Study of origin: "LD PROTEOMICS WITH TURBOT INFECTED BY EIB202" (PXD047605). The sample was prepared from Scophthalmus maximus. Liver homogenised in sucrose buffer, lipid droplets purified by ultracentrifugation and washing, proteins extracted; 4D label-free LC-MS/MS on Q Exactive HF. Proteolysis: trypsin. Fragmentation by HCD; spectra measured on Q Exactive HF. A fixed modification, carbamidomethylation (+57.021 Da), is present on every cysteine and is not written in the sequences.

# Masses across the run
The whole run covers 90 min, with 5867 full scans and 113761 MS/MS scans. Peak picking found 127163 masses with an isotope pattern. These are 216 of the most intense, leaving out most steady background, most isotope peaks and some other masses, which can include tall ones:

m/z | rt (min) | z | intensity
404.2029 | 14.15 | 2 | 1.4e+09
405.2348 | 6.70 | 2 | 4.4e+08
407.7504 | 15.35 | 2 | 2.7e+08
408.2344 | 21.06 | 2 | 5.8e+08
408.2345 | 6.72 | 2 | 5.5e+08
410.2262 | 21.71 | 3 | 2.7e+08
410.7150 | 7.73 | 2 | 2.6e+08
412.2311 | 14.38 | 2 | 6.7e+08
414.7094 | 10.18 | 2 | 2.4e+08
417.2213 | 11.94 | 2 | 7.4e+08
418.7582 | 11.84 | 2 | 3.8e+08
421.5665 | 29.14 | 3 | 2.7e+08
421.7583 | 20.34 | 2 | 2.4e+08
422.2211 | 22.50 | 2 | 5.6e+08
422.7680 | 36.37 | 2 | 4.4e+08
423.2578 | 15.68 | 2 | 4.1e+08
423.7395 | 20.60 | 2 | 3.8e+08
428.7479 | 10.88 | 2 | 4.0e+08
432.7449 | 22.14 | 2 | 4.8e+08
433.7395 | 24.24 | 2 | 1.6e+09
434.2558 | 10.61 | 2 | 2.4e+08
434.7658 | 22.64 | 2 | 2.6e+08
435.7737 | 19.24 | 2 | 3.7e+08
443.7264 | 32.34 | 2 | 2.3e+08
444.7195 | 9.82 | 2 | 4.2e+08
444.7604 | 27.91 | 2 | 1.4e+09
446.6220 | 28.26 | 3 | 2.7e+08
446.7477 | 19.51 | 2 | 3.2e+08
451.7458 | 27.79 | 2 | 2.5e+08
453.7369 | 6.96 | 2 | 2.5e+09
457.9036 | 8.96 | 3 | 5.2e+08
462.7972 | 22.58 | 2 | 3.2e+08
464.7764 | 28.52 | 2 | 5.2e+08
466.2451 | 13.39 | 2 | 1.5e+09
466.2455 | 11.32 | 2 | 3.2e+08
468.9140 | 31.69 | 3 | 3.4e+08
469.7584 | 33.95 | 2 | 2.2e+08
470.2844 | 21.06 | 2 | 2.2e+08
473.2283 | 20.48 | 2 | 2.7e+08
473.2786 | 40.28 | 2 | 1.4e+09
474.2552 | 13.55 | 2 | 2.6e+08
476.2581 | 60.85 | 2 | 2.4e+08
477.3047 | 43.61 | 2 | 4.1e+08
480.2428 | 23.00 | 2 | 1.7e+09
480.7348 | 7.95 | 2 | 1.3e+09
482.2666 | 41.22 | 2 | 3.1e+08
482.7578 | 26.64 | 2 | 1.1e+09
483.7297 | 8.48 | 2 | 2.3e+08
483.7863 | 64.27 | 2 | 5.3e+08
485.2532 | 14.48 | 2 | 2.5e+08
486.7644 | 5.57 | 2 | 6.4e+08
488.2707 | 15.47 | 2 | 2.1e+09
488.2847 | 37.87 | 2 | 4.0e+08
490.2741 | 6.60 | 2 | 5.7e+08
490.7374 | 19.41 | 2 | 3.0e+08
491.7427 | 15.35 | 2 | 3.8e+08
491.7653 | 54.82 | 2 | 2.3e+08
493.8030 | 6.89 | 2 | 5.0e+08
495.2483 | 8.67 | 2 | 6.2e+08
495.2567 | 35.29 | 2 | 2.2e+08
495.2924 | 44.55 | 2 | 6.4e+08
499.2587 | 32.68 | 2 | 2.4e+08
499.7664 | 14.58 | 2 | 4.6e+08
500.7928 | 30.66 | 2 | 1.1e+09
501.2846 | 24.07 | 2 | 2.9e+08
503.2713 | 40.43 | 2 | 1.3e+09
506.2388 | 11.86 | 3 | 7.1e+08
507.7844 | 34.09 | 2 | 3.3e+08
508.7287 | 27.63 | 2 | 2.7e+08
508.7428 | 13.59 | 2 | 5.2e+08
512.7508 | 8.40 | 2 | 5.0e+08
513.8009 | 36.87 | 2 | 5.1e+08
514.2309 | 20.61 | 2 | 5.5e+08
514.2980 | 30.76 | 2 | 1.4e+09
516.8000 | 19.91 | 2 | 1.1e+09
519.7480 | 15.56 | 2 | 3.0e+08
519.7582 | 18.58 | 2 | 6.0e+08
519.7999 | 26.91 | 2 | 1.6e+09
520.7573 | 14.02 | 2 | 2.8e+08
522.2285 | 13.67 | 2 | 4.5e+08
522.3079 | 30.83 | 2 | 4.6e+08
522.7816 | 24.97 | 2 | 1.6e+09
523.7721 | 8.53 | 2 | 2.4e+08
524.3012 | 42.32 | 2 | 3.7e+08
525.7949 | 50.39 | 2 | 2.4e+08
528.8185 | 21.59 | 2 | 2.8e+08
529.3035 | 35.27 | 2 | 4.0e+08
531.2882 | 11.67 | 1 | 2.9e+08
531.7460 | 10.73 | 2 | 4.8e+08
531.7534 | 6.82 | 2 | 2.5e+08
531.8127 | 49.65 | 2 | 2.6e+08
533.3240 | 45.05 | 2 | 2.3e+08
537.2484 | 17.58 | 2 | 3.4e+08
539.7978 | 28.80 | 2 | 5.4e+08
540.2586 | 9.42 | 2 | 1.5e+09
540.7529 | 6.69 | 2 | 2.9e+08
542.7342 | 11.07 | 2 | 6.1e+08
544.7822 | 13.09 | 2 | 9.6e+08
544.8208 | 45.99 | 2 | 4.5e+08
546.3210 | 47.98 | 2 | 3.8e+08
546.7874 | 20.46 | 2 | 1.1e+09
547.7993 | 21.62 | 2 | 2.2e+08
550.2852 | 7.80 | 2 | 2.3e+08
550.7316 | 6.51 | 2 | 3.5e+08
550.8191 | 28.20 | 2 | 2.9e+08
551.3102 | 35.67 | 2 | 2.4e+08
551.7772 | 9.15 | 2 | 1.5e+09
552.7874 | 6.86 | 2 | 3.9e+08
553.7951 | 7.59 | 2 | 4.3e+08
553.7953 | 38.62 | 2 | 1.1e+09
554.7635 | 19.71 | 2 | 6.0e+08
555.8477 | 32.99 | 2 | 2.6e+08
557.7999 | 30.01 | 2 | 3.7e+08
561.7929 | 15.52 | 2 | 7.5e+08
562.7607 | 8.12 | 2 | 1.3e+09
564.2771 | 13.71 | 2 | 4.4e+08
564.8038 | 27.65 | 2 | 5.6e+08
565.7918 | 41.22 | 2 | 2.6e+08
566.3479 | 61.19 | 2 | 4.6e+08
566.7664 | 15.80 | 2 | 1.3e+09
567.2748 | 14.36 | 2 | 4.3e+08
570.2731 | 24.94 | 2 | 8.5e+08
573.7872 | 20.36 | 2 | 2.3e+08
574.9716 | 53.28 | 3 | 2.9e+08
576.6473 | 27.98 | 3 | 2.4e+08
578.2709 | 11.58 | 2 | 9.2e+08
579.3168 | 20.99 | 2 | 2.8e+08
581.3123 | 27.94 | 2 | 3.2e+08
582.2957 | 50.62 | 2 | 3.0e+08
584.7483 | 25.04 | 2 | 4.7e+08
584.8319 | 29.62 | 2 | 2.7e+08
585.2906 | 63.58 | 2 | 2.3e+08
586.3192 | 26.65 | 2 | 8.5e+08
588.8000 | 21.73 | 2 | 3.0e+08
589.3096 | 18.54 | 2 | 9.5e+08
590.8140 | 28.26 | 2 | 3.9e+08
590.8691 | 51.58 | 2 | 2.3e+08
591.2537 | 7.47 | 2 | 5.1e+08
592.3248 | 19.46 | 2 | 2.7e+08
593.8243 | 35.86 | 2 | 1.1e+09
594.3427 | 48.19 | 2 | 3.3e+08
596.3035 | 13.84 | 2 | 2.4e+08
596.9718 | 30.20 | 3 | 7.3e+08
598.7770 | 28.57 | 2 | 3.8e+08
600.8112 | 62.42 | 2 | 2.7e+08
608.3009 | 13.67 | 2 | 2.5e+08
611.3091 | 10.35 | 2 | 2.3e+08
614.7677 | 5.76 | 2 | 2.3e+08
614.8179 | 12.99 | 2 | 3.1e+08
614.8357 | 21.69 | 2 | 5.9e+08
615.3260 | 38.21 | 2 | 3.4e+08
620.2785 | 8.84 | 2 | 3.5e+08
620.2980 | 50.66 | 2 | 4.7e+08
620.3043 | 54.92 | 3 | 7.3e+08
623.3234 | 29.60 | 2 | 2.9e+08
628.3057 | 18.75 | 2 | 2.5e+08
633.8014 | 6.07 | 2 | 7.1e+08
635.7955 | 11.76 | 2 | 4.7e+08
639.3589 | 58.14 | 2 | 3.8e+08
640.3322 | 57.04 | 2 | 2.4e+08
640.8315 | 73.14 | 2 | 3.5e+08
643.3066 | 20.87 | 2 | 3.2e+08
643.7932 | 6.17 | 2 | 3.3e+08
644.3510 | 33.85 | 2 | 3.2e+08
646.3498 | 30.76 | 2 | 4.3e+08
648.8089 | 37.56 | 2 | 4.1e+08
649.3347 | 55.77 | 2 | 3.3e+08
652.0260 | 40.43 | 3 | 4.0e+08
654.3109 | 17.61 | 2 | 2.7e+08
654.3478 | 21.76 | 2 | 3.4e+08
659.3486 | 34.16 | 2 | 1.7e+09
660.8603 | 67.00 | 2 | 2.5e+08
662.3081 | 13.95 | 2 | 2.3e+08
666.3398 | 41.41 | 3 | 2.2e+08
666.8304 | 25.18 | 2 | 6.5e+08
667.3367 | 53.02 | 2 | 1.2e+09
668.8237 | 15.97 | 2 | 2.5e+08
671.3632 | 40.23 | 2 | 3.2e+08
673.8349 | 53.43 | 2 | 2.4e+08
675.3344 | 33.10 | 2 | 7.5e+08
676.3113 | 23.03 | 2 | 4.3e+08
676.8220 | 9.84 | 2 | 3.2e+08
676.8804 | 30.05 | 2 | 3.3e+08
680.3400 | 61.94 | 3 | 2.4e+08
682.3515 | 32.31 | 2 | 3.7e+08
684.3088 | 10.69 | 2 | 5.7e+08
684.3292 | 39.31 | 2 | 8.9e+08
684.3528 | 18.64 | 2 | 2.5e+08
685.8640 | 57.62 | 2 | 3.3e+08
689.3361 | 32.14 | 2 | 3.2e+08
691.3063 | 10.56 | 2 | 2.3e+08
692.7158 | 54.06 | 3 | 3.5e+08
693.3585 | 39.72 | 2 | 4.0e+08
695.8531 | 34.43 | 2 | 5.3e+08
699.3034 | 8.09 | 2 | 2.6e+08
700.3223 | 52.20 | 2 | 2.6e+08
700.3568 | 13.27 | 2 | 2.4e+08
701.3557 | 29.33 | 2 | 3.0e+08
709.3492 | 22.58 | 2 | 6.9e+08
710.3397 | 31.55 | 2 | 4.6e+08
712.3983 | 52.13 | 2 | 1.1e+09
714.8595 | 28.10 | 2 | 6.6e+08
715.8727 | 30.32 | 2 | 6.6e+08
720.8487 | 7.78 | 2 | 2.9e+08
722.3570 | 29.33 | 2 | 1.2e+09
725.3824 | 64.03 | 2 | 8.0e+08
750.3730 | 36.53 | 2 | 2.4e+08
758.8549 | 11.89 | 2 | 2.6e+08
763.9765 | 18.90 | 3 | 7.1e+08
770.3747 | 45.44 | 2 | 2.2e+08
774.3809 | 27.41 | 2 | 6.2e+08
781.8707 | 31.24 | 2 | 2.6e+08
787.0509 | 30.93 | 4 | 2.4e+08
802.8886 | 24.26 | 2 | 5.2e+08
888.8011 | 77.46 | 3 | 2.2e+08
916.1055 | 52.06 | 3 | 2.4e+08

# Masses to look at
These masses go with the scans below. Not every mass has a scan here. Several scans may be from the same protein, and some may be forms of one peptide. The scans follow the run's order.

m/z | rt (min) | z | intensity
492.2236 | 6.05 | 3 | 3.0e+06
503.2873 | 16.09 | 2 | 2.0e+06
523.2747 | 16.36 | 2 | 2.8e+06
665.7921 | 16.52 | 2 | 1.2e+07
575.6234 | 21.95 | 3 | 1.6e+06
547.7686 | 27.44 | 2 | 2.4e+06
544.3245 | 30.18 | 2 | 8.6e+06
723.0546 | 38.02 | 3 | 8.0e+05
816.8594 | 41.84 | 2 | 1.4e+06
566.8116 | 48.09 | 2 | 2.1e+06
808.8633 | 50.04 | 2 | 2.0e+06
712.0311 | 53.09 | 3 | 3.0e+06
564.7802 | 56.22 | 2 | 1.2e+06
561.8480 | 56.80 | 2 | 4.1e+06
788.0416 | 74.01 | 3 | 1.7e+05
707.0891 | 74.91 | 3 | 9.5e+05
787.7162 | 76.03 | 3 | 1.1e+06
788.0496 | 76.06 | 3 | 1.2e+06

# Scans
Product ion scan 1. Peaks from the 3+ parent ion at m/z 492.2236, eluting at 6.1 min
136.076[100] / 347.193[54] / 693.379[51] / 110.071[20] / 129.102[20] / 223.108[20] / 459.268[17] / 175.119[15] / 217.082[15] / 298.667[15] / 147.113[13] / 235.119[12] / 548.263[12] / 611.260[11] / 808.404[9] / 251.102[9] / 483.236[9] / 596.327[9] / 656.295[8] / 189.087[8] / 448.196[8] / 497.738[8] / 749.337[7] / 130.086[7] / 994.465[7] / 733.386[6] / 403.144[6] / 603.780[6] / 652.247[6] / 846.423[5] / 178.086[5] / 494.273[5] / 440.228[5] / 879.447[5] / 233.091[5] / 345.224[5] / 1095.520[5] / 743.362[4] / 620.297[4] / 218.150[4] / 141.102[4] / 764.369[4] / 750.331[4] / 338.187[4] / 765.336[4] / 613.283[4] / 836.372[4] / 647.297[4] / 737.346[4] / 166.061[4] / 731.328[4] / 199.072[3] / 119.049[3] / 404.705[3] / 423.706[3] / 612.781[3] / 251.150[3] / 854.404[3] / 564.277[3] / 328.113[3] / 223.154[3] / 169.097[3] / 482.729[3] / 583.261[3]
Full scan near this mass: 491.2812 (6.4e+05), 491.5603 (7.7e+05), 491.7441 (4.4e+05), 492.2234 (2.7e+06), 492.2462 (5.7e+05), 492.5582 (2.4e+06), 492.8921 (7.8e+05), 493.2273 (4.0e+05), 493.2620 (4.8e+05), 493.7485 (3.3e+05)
Ranked matches:
- YSETDADPHNAVR - 0.99
Marked peaks: y1 = 175.119, y3 = 345.224, y4 = 459.268, y5 = 596.327, y5 2+ = 298.667, y6 = 693.379, y6 2+ = 347.193, y7 = 808.404, y7 2+ = 404.705, y8 = 879.447, y8 2+ = 440.228, y9 = 994.465, y9 2+ = 497.738, y10 = 1095.520, y10 2+ = 548.263, y11 2+ = 612.781, y12 2+ = 656.295, b2 = 251.102, y11-H2O 2+ = 603.780, y12-H2O 2+ = 647.297, b2-H2O = 233.091, a2 = 223.108, internal SE-CO = 189.087, internal SE-H2O = 199.072, internal SE = 217.082, internal PH = 235.119, internal TDAD = 403.144, immonium H = 110.071, immonium Y = 136.076, y11 2+ M+1 = 613.283

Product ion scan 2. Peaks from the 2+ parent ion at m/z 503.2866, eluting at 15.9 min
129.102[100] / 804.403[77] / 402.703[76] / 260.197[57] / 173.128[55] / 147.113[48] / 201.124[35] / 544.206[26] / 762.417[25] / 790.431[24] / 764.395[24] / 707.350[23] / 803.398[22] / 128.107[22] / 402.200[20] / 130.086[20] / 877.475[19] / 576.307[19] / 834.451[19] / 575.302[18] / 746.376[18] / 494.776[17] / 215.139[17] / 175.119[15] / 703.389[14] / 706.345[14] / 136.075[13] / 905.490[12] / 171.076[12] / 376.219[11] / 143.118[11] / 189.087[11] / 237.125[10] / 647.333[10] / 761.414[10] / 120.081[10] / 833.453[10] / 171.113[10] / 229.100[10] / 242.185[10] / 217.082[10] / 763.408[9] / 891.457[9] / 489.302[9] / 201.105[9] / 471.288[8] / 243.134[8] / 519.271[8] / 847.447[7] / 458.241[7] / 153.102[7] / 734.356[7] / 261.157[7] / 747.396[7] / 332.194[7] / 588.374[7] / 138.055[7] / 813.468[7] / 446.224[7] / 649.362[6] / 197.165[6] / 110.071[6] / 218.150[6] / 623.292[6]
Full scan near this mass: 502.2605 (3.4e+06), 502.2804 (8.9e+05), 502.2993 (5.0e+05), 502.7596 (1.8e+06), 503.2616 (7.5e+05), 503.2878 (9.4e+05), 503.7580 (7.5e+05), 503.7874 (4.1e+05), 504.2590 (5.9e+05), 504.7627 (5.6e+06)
Ranked matches:
- KLEM[Oxidation]LDLK - 0.98
Marked peaks: y1 = 147.113, y2 = 260.197, y6 = 764.395, y7 = 877.475, b2 = 242.185, b6 = 746.376, y1-H2O = 129.102, y1-NH3 = 130.086, y4-NH3 = 471.288, y7-CH4SO = 813.468, precursor-NH3 2+ = 494.776

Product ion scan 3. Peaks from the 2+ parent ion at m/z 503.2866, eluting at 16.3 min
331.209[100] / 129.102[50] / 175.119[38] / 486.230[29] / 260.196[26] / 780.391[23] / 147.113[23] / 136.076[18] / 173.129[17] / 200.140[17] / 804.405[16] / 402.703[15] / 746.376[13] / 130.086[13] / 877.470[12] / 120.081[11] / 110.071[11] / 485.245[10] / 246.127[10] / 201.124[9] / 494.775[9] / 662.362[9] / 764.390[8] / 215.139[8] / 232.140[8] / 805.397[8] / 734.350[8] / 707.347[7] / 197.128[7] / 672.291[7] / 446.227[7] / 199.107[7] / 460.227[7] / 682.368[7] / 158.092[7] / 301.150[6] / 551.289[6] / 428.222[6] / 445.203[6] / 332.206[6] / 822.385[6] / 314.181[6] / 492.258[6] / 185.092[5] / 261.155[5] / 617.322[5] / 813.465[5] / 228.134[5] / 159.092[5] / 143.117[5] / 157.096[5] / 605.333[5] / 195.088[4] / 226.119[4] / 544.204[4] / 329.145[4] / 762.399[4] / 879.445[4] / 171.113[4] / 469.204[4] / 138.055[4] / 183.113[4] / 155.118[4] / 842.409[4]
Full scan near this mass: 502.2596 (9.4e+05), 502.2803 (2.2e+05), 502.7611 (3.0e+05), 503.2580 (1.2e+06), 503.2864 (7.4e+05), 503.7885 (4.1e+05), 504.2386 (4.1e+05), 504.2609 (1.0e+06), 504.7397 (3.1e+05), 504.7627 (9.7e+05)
The same precursor as scan 2 and at about the same time. Recurring here: scan 2's b6, y1, y2, y6 and y7.
Ranked matches:
- KLEM[Oxidation]LDLK - 0.98
Marked peaks: y1 = 147.113, y2 = 260.196, y6 = 764.390, y7 = 877.470, b6 = 746.376, y1-H2O = 129.102, y1-NH3 = 130.086, precursor-NH3 2+ = 494.775

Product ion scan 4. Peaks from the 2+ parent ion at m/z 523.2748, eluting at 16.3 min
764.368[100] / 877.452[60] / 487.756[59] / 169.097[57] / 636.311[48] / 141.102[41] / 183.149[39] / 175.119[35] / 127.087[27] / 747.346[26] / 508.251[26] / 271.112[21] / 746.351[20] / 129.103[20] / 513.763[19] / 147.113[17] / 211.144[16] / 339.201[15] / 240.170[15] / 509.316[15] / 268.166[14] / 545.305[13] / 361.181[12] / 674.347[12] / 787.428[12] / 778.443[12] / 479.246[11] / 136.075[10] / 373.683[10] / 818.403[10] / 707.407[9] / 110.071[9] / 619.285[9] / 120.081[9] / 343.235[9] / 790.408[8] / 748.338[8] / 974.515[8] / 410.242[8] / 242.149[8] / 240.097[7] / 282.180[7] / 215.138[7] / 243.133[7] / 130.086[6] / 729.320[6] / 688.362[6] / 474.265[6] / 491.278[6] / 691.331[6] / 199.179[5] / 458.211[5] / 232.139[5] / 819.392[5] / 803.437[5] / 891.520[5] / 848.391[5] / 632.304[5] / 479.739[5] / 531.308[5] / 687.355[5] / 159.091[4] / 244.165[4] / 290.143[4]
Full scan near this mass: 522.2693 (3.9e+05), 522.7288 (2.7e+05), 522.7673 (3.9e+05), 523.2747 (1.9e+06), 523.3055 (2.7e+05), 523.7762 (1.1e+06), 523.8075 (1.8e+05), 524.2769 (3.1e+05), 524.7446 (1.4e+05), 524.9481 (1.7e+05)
Ranked matches:
- APIQQFADR - 0.99
Marked peaks: y1 = 175.119, y2 = 290.143, y3 = 361.181, y4 = 508.251, y5 = 636.311, y6 = 764.368, y7 = 877.452, y8 2+ = 487.756, b2 = 169.097, b3 = 282.180, b4 = 410.242, y5-NH3 = 619.285, y6-H2O = 746.351, y6-NH3 = 747.346, y6-H2O 2+ = 373.683, y8-NH3 2+ = 479.246, a2 = 141.102, internal PI-CO = 183.149, internal PI = 211.144, internal IQ = 242.149, internal PIQ = 339.201, immonium F = 120.081

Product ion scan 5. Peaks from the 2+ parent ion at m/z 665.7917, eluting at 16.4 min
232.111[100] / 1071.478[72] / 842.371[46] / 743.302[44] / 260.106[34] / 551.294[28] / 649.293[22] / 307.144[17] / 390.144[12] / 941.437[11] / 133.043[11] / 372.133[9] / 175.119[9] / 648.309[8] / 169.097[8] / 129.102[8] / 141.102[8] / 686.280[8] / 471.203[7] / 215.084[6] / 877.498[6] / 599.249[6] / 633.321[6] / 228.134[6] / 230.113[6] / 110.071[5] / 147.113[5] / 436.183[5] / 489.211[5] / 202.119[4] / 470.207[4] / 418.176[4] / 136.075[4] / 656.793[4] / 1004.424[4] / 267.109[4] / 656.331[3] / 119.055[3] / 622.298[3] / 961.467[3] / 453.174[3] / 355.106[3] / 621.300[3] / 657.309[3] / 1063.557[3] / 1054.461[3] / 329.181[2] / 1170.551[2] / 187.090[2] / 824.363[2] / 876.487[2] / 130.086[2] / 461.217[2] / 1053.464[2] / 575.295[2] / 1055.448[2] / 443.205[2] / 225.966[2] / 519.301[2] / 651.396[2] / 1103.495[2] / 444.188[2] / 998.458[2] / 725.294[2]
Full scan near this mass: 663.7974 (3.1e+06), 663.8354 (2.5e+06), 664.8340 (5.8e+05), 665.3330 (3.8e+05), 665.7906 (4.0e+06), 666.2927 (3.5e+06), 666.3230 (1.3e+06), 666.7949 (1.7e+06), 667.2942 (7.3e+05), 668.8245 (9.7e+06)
Ranked matches: unassigned

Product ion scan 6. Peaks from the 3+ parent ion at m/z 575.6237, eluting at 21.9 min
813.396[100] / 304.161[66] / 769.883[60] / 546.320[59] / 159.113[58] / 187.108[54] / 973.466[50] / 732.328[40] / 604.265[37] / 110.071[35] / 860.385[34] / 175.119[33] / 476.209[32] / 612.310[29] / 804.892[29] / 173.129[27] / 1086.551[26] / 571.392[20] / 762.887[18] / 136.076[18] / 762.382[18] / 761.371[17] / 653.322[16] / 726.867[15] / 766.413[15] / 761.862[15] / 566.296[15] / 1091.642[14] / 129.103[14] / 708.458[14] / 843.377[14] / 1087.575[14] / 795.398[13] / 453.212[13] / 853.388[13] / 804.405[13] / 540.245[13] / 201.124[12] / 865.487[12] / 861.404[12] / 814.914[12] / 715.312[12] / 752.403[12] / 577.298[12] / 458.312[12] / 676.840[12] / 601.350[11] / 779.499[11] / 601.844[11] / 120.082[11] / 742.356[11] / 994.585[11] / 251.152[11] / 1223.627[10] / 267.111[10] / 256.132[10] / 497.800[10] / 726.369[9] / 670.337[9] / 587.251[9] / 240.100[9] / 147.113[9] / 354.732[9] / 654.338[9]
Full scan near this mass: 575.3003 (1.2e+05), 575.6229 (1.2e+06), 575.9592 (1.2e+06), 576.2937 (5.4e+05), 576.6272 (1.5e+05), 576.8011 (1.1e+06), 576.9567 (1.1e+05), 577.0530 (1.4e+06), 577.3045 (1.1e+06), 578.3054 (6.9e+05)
Ranked matches:
- VSSVEHLLQQQGDER - 0.99
Marked peaks: y1 = 175.119, y2 = 304.161, y4 = 476.209, y5 = 604.265, y6 = 732.328, y7 = 860.385, y8 = 973.466, y9 = 1086.551, y10 = 1223.627, y10 2+ = 612.310, y11 2+ = 676.840, y12 2+ = 726.369, y13 2+ = 769.883, y14 2+ = 813.396, b2 = 187.108, b7 = 752.403, b8 = 865.487, y5-NH3 = 587.251, y6-NH3 = 715.312, y13-NH3 2+ = 761.371, y14-H2O 2+ = 804.405, y14-NH3 2+ = 804.892, b3-H2O = 256.132, a2 = 159.113, internal HL = 251.152, internal EH = 267.111, internal SVEH = 453.212, immonium H = 110.071, y12 2+ M+1 = 726.867

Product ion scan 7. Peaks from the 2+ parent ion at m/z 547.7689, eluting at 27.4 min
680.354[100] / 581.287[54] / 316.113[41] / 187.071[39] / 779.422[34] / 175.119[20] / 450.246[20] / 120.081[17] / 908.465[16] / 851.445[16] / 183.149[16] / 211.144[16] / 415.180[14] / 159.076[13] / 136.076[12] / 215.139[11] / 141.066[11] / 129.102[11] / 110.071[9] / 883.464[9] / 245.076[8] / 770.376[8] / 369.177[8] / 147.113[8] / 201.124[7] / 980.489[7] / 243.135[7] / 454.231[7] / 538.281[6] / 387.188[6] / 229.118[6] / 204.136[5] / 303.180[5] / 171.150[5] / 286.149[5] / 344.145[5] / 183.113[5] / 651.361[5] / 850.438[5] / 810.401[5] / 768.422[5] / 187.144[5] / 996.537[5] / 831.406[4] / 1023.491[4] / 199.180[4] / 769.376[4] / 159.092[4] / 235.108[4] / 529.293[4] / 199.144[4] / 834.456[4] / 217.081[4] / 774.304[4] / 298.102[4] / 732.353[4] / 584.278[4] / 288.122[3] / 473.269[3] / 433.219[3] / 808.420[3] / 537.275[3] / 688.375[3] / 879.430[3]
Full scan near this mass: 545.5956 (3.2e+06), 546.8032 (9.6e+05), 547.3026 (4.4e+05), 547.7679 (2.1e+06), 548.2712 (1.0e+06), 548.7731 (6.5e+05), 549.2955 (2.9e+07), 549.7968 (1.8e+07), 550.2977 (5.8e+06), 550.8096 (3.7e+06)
Ranked matches:
- ADEVVMFQR - 0.99
Marked peaks: y1 = 175.119, y2 = 303.180, y3 = 450.246, y4 = 581.287, y5 = 680.354, y6 = 779.422, y7 = 908.465, y8 = 1023.491, b2 = 187.071, b3 = 316.113, b4 = 415.180, y2-NH3 = 286.149, y3-NH3 = 433.219, b3-H2O = 298.102, a2 = 159.076, a3 = 288.122, a4 = 387.188, internal VV-CO = 171.150, internal VV = 199.144, internal EV-CO = 201.124, internal DE-CO = 217.081, internal EV = 229.118, internal DE = 245.076, internal DEV = 344.145, immonium F = 120.081

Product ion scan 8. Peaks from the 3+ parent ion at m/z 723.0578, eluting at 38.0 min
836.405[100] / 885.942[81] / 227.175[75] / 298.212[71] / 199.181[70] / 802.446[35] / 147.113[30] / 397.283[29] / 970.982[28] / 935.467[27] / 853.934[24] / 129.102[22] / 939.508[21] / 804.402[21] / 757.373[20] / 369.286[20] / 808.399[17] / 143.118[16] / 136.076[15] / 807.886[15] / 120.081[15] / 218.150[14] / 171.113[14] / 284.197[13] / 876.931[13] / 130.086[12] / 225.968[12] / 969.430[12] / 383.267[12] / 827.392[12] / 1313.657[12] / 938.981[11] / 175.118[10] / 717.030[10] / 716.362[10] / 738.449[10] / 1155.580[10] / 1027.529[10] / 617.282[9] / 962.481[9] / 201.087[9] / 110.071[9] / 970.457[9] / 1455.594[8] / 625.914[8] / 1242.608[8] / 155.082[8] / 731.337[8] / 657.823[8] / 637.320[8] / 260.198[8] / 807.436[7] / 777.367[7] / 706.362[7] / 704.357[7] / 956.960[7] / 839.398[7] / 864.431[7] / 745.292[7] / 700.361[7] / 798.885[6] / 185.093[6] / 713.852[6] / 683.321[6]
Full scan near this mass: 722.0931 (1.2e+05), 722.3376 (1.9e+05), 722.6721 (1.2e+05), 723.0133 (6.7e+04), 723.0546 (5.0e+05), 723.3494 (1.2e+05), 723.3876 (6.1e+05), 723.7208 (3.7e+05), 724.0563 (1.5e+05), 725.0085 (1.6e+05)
Ranked matches:
- ILAVVGTAEASSEHPLGM[Oxidation]AVAK - 0.90
Marked peaks: y1 = 147.113, y2 = 218.150, y8 = 802.446, y9 = 939.508, y11 = 1155.580, y12 = 1242.608, y13 = 1313.657, y15 2+ = 757.373, y16 2+ = 807.886, y17 2+ = 836.405, y18 2+ = 885.942, y19 2+ = 935.467, y20 2+ = 970.982, y21 2+ = 1027.529, b2 = 227.175, b3 = 298.212, b4 = 397.283, y1-H2O = 129.102, y1-NH3 = 130.086, y8-CH4SO = 738.449, y16-H2O 2+ = 798.885, y17-CH4SO 2+ = 804.402, y17-H2O 2+ = 827.392, y18-CH4SO 2+ = 853.934, y18-H2O 2+ = 876.931, y20-NH3 2+ = 962.481, a2 = 199.181, a4 = 369.286, internal AV-CO = 143.118, internal AV = 171.113, internal AE = 201.087, internal LAV = 284.197, internal LAVV = 383.267, immonium H = 110.071

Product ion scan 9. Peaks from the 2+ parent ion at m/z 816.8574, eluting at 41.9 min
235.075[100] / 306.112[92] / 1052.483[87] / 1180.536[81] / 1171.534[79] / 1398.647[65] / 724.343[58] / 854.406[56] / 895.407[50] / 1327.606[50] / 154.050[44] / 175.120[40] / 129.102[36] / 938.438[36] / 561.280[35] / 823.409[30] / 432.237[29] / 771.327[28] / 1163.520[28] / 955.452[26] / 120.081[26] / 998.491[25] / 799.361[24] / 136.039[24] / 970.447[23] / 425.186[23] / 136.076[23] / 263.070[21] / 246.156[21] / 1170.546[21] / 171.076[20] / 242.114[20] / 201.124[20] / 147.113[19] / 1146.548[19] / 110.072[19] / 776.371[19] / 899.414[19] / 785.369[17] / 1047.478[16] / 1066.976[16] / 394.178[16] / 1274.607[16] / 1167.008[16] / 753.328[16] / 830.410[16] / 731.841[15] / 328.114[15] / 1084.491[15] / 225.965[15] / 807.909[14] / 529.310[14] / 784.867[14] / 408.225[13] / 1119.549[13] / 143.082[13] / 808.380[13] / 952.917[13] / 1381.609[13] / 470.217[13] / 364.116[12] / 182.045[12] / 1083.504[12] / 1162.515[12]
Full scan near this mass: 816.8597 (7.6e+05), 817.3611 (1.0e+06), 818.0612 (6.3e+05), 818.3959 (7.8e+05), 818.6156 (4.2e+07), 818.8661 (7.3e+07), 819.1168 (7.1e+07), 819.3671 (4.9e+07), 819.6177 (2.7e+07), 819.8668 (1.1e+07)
Ranked matches:
- SM[Oxidation]AFQNDVYEWAR - 0.99
Marked peaks: y1 = 175.120, y2 = 246.156, y3 = 432.237, y4 = 561.280, y5 = 724.343, y6 = 823.409, y7 = 938.438, y8 = 1052.483, y9 = 1180.536, y10 = 1327.606, y11 = 1398.647, b2 = 235.075, b3 = 306.112, y9-NH3 = 1163.520, y11-NH3 = 1381.609, b2-CH4SO = 171.076, b3-CH4SO = 242.114, precursor-CH4SO 2+ = 784.867, immonium F = 120.081, immonium Y = 136.076, precursor-CH4SO 2+ M+1 = 785.369

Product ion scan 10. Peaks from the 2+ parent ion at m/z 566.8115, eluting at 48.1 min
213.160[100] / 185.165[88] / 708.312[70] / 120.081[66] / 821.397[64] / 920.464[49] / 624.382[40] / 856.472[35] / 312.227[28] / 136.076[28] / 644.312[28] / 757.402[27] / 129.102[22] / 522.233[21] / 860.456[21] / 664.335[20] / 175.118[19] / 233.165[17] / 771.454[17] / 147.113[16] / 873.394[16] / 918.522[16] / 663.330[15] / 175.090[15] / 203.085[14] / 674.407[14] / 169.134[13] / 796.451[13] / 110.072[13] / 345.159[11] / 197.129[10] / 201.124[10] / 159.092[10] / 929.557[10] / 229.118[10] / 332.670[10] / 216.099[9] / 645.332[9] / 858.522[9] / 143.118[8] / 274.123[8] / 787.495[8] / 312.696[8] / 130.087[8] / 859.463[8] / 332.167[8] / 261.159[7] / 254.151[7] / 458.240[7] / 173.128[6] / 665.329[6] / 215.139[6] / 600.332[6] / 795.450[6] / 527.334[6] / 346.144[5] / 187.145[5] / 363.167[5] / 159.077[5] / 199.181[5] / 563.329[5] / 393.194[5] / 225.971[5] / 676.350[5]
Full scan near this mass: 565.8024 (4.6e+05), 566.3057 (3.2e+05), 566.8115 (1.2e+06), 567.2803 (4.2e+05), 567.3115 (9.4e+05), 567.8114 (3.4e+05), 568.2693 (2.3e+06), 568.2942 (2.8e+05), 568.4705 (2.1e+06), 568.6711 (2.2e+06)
Ranked matches:
- VLVLWEM[Oxidation]AR - 0.99
Marked peaks: y1 = 175.118, y3 = 393.194, y4 = 522.233, y5 = 708.312, y6 = 821.397, y7 = 920.464, b2 = 213.160, b3 = 312.227, y5-CH4SO = 644.312, y5-NH3 2+ = 346.144, y6-CH4SO = 757.402, y7-CH4SO = 856.472, a2 = 185.165, immonium W = 159.092

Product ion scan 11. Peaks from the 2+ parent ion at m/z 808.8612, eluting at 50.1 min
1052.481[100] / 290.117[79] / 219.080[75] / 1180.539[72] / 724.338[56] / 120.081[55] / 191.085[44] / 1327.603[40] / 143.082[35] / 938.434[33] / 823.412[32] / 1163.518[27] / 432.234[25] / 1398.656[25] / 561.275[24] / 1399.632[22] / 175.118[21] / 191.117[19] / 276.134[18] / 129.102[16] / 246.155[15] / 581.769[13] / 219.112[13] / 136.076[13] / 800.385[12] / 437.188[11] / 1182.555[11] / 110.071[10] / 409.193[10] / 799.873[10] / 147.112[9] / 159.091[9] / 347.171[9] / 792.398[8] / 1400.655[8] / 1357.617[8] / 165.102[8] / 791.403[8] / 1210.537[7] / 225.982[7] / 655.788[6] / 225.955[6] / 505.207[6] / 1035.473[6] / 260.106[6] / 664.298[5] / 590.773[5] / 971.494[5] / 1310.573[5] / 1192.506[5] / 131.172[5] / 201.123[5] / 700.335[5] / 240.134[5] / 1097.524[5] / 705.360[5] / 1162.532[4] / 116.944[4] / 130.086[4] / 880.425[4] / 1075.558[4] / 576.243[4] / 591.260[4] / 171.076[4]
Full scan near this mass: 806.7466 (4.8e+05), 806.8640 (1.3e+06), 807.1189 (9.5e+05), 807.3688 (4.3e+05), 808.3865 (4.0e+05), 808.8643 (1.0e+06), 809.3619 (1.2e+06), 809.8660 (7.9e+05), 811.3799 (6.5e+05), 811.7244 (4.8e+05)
Relative to scan 9, this peptide measures about 15.99 Da lighter. Recurring here: scan 9's y4, y5, y6, y7, y8, y9, y10 and y11. Shifted by that mass: scan 9's b2 to 219.080, b3 to 290.117.
Ranked matches:
- SMAFQNDVYEWAR - 0.99
Marked peaks: y1 = 175.118, y2 = 246.155, y3 = 432.234, y4 = 561.275, y5 = 724.338, y6 = 823.412, y7 = 938.434, y8 = 1052.481, y9 = 1180.539, y9 2+ = 590.773, y10 = 1327.603, y10 2+ = 664.298, y11 = 1398.656, b2 = 219.080, b3 = 290.117, b4 = 437.188, y9-H2O = 1162.532, y9-NH3 = 1163.518, y9-H2O 2+ = 581.769, y10-NH3 = 1310.573, y10-NH3 2+ = 655.788, a2 = 191.085, a4 = 409.193, internal AF-CO = 191.117, internal AF = 219.112, internal FQ = 276.134, internal AFQ = 347.171, internal FQND = 505.207, immonium F = 120.081, immonium Y = 136.076, immonium W = 159.091

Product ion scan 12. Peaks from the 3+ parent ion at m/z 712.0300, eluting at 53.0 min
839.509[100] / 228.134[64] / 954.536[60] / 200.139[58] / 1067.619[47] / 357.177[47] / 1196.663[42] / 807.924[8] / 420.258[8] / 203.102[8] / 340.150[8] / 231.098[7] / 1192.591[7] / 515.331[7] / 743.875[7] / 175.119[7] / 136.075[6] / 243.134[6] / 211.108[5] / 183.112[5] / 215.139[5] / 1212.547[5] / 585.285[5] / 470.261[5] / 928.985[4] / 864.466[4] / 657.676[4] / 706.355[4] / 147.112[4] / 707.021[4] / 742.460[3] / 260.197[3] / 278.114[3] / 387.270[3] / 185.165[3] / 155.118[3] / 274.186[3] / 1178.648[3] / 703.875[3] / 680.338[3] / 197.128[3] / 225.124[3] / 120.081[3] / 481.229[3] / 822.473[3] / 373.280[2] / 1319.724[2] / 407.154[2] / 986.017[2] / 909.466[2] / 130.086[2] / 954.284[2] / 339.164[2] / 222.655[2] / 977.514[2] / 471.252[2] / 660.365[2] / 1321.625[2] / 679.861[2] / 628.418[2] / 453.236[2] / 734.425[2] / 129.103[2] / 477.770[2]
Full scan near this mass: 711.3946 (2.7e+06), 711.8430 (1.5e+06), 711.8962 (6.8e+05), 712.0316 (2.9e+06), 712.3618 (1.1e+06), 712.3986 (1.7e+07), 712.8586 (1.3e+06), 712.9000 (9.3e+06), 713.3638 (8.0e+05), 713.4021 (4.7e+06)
Ranked matches:
- YNELKEELAQVEEDLRR - 0.90
Marked peaks: y1 = 175.119, y3 2+ = 222.655, y12 2+ = 743.875, y13 2+ = 807.924, y14 2+ = 864.466, y15 2+ = 928.985, y16 2+ = 986.017, y16 3+ = 657.676, b2 = 278.114, b3 = 407.154, precursor-NH3 3+ = 706.355, immonium Y = 136.075

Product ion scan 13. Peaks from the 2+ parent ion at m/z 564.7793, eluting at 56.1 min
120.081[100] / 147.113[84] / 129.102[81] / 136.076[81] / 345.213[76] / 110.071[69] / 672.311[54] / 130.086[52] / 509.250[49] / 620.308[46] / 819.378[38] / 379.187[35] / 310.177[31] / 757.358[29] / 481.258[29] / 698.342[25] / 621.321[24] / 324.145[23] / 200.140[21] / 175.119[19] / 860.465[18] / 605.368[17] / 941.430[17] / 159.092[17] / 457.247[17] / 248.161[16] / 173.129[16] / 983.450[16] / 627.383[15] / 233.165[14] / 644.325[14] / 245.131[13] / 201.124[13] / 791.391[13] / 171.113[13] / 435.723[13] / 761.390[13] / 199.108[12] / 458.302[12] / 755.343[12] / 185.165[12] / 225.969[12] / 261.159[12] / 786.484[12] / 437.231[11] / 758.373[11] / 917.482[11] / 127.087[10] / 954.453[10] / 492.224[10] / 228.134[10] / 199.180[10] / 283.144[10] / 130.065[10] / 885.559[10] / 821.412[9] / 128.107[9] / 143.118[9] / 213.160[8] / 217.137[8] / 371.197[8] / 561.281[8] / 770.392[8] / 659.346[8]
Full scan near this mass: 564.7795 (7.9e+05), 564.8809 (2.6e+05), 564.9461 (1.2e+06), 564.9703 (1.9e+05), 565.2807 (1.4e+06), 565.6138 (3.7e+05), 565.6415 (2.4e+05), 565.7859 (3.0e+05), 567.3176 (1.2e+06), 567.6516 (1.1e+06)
Ranked matches:
- [Gln->pyro-Glu]-QFLHYFYK - 0.99
Marked peaks: y1 = 147.113, y2 = 310.177, y3 = 457.247, y4 = 620.308, y5 = 757.358, y5 2+ = 379.187, y6 2+ = 435.723, b4 = 509.250, b5 = 672.311, b6 = 819.378, y1-H2O = 129.102, y1-NH3 = 130.086, b4-NH3 = 492.224, a4 = 481.258, a6 = 791.391, internal FL-CO = 233.165, internal FL = 261.159, internal FLHY = 561.281, immonium H = 110.071, immonium F = 120.081, immonium Y = 136.076

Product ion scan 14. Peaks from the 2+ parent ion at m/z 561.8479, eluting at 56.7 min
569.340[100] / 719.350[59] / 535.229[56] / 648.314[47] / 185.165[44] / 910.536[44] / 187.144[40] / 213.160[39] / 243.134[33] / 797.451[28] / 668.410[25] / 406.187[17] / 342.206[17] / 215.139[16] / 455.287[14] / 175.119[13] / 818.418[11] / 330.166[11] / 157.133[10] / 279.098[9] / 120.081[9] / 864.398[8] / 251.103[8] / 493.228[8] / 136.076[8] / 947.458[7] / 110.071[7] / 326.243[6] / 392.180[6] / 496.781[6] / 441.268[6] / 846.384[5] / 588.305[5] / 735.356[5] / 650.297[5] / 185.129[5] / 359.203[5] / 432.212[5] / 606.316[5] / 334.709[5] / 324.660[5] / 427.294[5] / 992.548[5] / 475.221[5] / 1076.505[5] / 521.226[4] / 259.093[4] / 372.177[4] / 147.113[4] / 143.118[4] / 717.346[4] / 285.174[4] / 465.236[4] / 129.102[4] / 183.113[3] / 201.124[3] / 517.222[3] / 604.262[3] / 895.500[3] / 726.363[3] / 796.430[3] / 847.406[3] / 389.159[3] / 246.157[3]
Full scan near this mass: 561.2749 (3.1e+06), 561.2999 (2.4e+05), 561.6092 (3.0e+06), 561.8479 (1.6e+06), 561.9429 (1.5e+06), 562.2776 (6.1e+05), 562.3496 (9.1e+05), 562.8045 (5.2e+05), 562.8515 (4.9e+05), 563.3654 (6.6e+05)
Ranked matches:
- LVLEVPLPSR - 0.99
Marked peaks: y1 = 175.119, y3 = 359.203, y5 = 569.340, y5 2+ = 285.174, y6 = 668.410, y6 2+ = 334.709, y7 = 797.451, y8 = 910.536, b2 = 213.160, b3 = 326.243, b4 = 455.287, a2 = 185.165, a4 = 427.294, internal VLEV = 441.268
Another precursor seems to contribute: TIDYLEEVAIECAR, charge 3, m/z 561.27; its peaks: b2 = 215.139, y2 = 246.157, b3 = 330.166, y3 = 406.187, b4 = 493.228, y4 = 535.229, b5 = 606.316, y5 = 648.314, y6 = 719.350, b6 = 735.356, y7 = 818.418, b7 = 864.398, y8 = 947.458, y9 = 1076.505

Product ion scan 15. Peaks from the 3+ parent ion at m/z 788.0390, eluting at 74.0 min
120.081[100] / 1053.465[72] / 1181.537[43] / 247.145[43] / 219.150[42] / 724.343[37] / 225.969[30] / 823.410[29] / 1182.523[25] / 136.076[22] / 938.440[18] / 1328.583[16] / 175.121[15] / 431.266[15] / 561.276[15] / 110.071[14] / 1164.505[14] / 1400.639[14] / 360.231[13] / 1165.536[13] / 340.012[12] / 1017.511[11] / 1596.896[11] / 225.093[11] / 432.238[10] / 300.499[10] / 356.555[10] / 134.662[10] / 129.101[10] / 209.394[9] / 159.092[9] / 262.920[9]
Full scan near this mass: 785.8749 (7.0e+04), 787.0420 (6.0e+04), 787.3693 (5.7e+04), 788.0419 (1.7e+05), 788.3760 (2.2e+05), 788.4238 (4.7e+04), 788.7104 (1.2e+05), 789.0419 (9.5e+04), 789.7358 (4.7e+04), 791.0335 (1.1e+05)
Relative to scan 9, this peptide measures about 729.39 Da heavier. Recurring here: scan 9's y1, y3, y4, y5, y6 and y7.
Ranked matches:
- VFLALANSM[Oxidation]AFQN[Deamidated]DVYEWAR - 0.90
Marked peaks: y1 = 175.121, y3 = 432.238, y4 = 561.276, y5 = 724.343, y6 = 823.410, y7 = 938.440, y8 = 1053.465, y9 = 1181.537, y10 = 1328.583, b2 = 247.145, b3 = 360.231, b4 = 431.266, y9-NH3 = 1164.505, b10-NH3 = 1017.511, a2 = 219.150, immonium F = 120.081, immonium Y = 136.076, immonium W = 159.092

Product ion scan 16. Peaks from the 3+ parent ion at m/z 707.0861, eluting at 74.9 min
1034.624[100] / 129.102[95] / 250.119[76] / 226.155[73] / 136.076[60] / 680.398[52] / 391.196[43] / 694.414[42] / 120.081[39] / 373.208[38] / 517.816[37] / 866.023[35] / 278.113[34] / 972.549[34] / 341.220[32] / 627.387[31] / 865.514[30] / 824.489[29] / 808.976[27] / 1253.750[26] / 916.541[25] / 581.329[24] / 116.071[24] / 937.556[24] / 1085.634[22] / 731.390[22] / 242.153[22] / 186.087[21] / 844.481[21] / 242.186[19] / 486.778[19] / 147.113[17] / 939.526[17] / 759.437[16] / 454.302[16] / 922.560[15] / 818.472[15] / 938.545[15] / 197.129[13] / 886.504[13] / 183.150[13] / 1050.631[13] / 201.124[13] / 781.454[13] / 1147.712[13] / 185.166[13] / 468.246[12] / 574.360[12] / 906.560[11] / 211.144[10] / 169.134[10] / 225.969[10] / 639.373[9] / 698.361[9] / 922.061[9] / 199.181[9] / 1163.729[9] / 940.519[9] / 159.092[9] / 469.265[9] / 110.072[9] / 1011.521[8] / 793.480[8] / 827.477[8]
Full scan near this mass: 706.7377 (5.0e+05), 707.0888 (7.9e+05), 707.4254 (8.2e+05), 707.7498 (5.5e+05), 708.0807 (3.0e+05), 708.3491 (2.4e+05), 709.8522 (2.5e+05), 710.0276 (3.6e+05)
Ranked matches:
- LKYPTQLQLPLEQILPKP - 0.99
Marked peaks: y1 = 116.071, y3 = 341.220, y4 = 454.302, y7 = 824.489, y8 = 937.556, y9 = 1034.624, y9 2+ = 517.816, y10 = 1147.712, y10 2+ = 574.360, y16 2+ = 939.526, b2 = 242.186, b7 = 844.481, b8 = 972.549, b8 2+ = 486.778, b9 = 1085.634, b16 2+ = 938.545, y2-H2O = 226.155, b7-NH3 = 827.477, b11-H2O 2+ = 639.373, internal PLEQ = 468.246, internal PLEQI = 581.329, internal PLEQIL = 694.414, immonium Y = 136.076
Another precursor seems to contribute: NYLLVTYPHIIIPPLPEK, charge 3, m/z 707.41; its peaks: y1 = 147.113, b2 = 278.113, y3 = 373.208, b3 = 391.196, y6 = 680.398, y7 = 793.480, y8 = 906.560

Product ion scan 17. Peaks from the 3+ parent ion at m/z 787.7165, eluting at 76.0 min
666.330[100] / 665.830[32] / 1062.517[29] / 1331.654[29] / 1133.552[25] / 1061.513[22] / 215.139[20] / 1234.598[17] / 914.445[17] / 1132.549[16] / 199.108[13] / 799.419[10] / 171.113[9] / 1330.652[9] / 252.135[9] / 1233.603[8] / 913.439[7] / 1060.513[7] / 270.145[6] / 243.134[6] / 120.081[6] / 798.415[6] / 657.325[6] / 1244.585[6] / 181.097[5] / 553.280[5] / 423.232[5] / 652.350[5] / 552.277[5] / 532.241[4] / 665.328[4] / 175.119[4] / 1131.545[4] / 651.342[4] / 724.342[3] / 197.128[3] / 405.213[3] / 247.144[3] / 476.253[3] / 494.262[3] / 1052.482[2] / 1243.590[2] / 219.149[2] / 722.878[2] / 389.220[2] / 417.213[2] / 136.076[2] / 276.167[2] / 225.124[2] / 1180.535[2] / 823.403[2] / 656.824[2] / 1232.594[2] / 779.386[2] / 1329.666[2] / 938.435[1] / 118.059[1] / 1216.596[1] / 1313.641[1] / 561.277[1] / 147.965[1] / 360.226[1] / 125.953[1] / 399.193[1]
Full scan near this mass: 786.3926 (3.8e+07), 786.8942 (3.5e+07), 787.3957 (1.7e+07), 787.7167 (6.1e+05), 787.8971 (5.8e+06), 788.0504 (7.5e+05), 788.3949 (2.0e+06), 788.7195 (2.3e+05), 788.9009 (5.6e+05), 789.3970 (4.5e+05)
Compared with scan 15, the neutral mass is about 0.97 Da lighter. Recurring here: scan 15's b2, b3, y1, y4, y5, y6 and y7. Moved by the same mass: scan 15's y8 to 1052.482.
Ranked matches:
- VFLALANSM[Oxidation]AFQNDVYEWAR - 0.90
Marked peaks: y1 = 175.119, y4 = 561.277, y5 = 724.342, y6 = 823.403, y7 = 938.435, y8 = 1052.482, y9 = 1180.535, y19 2+ = 1131.545, b2 = 247.144, b3 = 360.226, a2 = 219.149, immonium F = 120.081, immonium Y = 136.076
Another precursor seems to contribute: ELPTAFDFVEFTR, charge 2, m/z 786.39; its peaks: b2 = 243.134, y2 = 276.167, y3 = 423.232, y4 = 552.277, y5 = 651.342, y6 = 798.415, y7 = 913.439, y8 = 1060.513, y10 = 1232.594

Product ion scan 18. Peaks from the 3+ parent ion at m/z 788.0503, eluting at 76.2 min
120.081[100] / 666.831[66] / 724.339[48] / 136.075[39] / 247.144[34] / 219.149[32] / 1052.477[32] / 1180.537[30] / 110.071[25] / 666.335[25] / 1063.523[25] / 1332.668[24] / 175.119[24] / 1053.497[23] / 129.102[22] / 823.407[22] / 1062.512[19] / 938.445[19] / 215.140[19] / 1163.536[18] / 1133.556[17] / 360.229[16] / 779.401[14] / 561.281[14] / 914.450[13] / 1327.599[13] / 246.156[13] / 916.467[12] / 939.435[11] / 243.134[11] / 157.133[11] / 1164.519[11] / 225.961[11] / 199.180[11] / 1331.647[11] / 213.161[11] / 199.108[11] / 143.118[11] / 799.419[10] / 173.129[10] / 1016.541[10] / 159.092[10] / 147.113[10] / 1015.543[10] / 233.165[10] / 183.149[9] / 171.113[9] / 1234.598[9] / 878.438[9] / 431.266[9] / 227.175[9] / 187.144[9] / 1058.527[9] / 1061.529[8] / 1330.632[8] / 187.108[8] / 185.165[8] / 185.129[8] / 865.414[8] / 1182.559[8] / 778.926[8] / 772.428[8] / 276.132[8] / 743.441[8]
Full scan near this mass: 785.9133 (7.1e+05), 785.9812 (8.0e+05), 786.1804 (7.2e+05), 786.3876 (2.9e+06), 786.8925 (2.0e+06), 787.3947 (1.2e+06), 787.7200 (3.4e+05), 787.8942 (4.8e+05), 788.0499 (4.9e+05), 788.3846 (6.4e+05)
Ranked matches:
- VFLALANSM[Oxidation]AFQNDVYEWAR via the M+1 peak - 0.95
Marked peaks: y1 = 175.119, y2 = 246.156, y4 = 561.281, y5 = 724.339, y6 = 823.407, y7 = 938.445, y8 = 1052.477, y9 = 1180.537, y10 = 1327.599, b2 = 247.144, b3 = 360.229, b4 = 431.266, a2 = 219.149, internal LA-CO = 157.133, internal LA = 185.129, internal FQ = 276.132, immonium F = 120.081, immonium Y = 136.075, immonium W = 159.092

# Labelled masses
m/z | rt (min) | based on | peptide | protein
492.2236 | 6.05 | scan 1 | YSETDADPHNAVR | scdb
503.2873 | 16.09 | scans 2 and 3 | KLEM[Oxidation]LDLK | scdb
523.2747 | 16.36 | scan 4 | APIQQFADR | Copper-transporting ATPase 2 (A0A2U9AWK0)
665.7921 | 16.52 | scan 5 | unlabelled | -
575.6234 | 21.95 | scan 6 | VSSVEHLLQQQGDER | Copper-transporting ATPase 2 (A0A2U9AWK0)
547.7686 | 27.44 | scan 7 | ADEVVMFQR | scdb
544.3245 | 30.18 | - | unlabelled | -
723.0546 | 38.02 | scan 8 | ILAVVGTAEASSEHPLGM[Oxidation]AVAK | Copper-transporting ATPase 2 (A0A2U9AWK0)
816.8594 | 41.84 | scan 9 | SM[Oxidation]AFQNDVYEWAR | scdb
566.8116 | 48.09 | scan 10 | VLVLWEM[Oxidation]AR | Copper-transporting ATPase 2 (A0A2U9AWK0)
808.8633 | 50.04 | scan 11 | SMAFQNDVYEWAR | scdb
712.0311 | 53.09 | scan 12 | YNELKEELAQVEEDLRR | MCUB
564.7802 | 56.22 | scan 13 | [Gln->pyro-Glu]-QFLHYFYK | MCUB
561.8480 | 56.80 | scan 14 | LVLEVPLPSR | MCUB
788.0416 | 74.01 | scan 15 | VFLALANSM[Oxidation]AFQN[Deamidated]DVYEWAR | scdb
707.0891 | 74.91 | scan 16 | LKYPTQLQLPLEQILPKP | MCUB
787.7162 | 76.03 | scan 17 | VFLALANSM[Oxidation]AFQNDVYEWAR | scdb
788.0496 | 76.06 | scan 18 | VFLALANSM[Oxidation]AFQNDVYEWAR via the M+1 peak | scdb

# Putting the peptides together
- Scans 1, 2, 3, 7, 9, 11, 15, 17 and 18: 5 peptides of stearoyl-CoA 9-desaturase (scdb, A0A8D3DDY0). These scans cover residues 121-140, 148-160 and 184-200 of its 344 residues.
- Scans 4, 6, 8 and 10: 4 peptides of Copper-transporting ATPase 2 (SMAX5B_006968, A0A2U9AWK0). These scans cover residues 1166-1174, 1297-1305, 1311-1332 and 1361-1375 of its 1663 residues.
- Scans 12, 13, 14 and 16: 4 peptides of Calcium uniporter regulatory subunit MCUb (MCUB, A0A8D3CSF4). These scans cover residues 70-79, 283-290 and 302-336 of its 336 residues.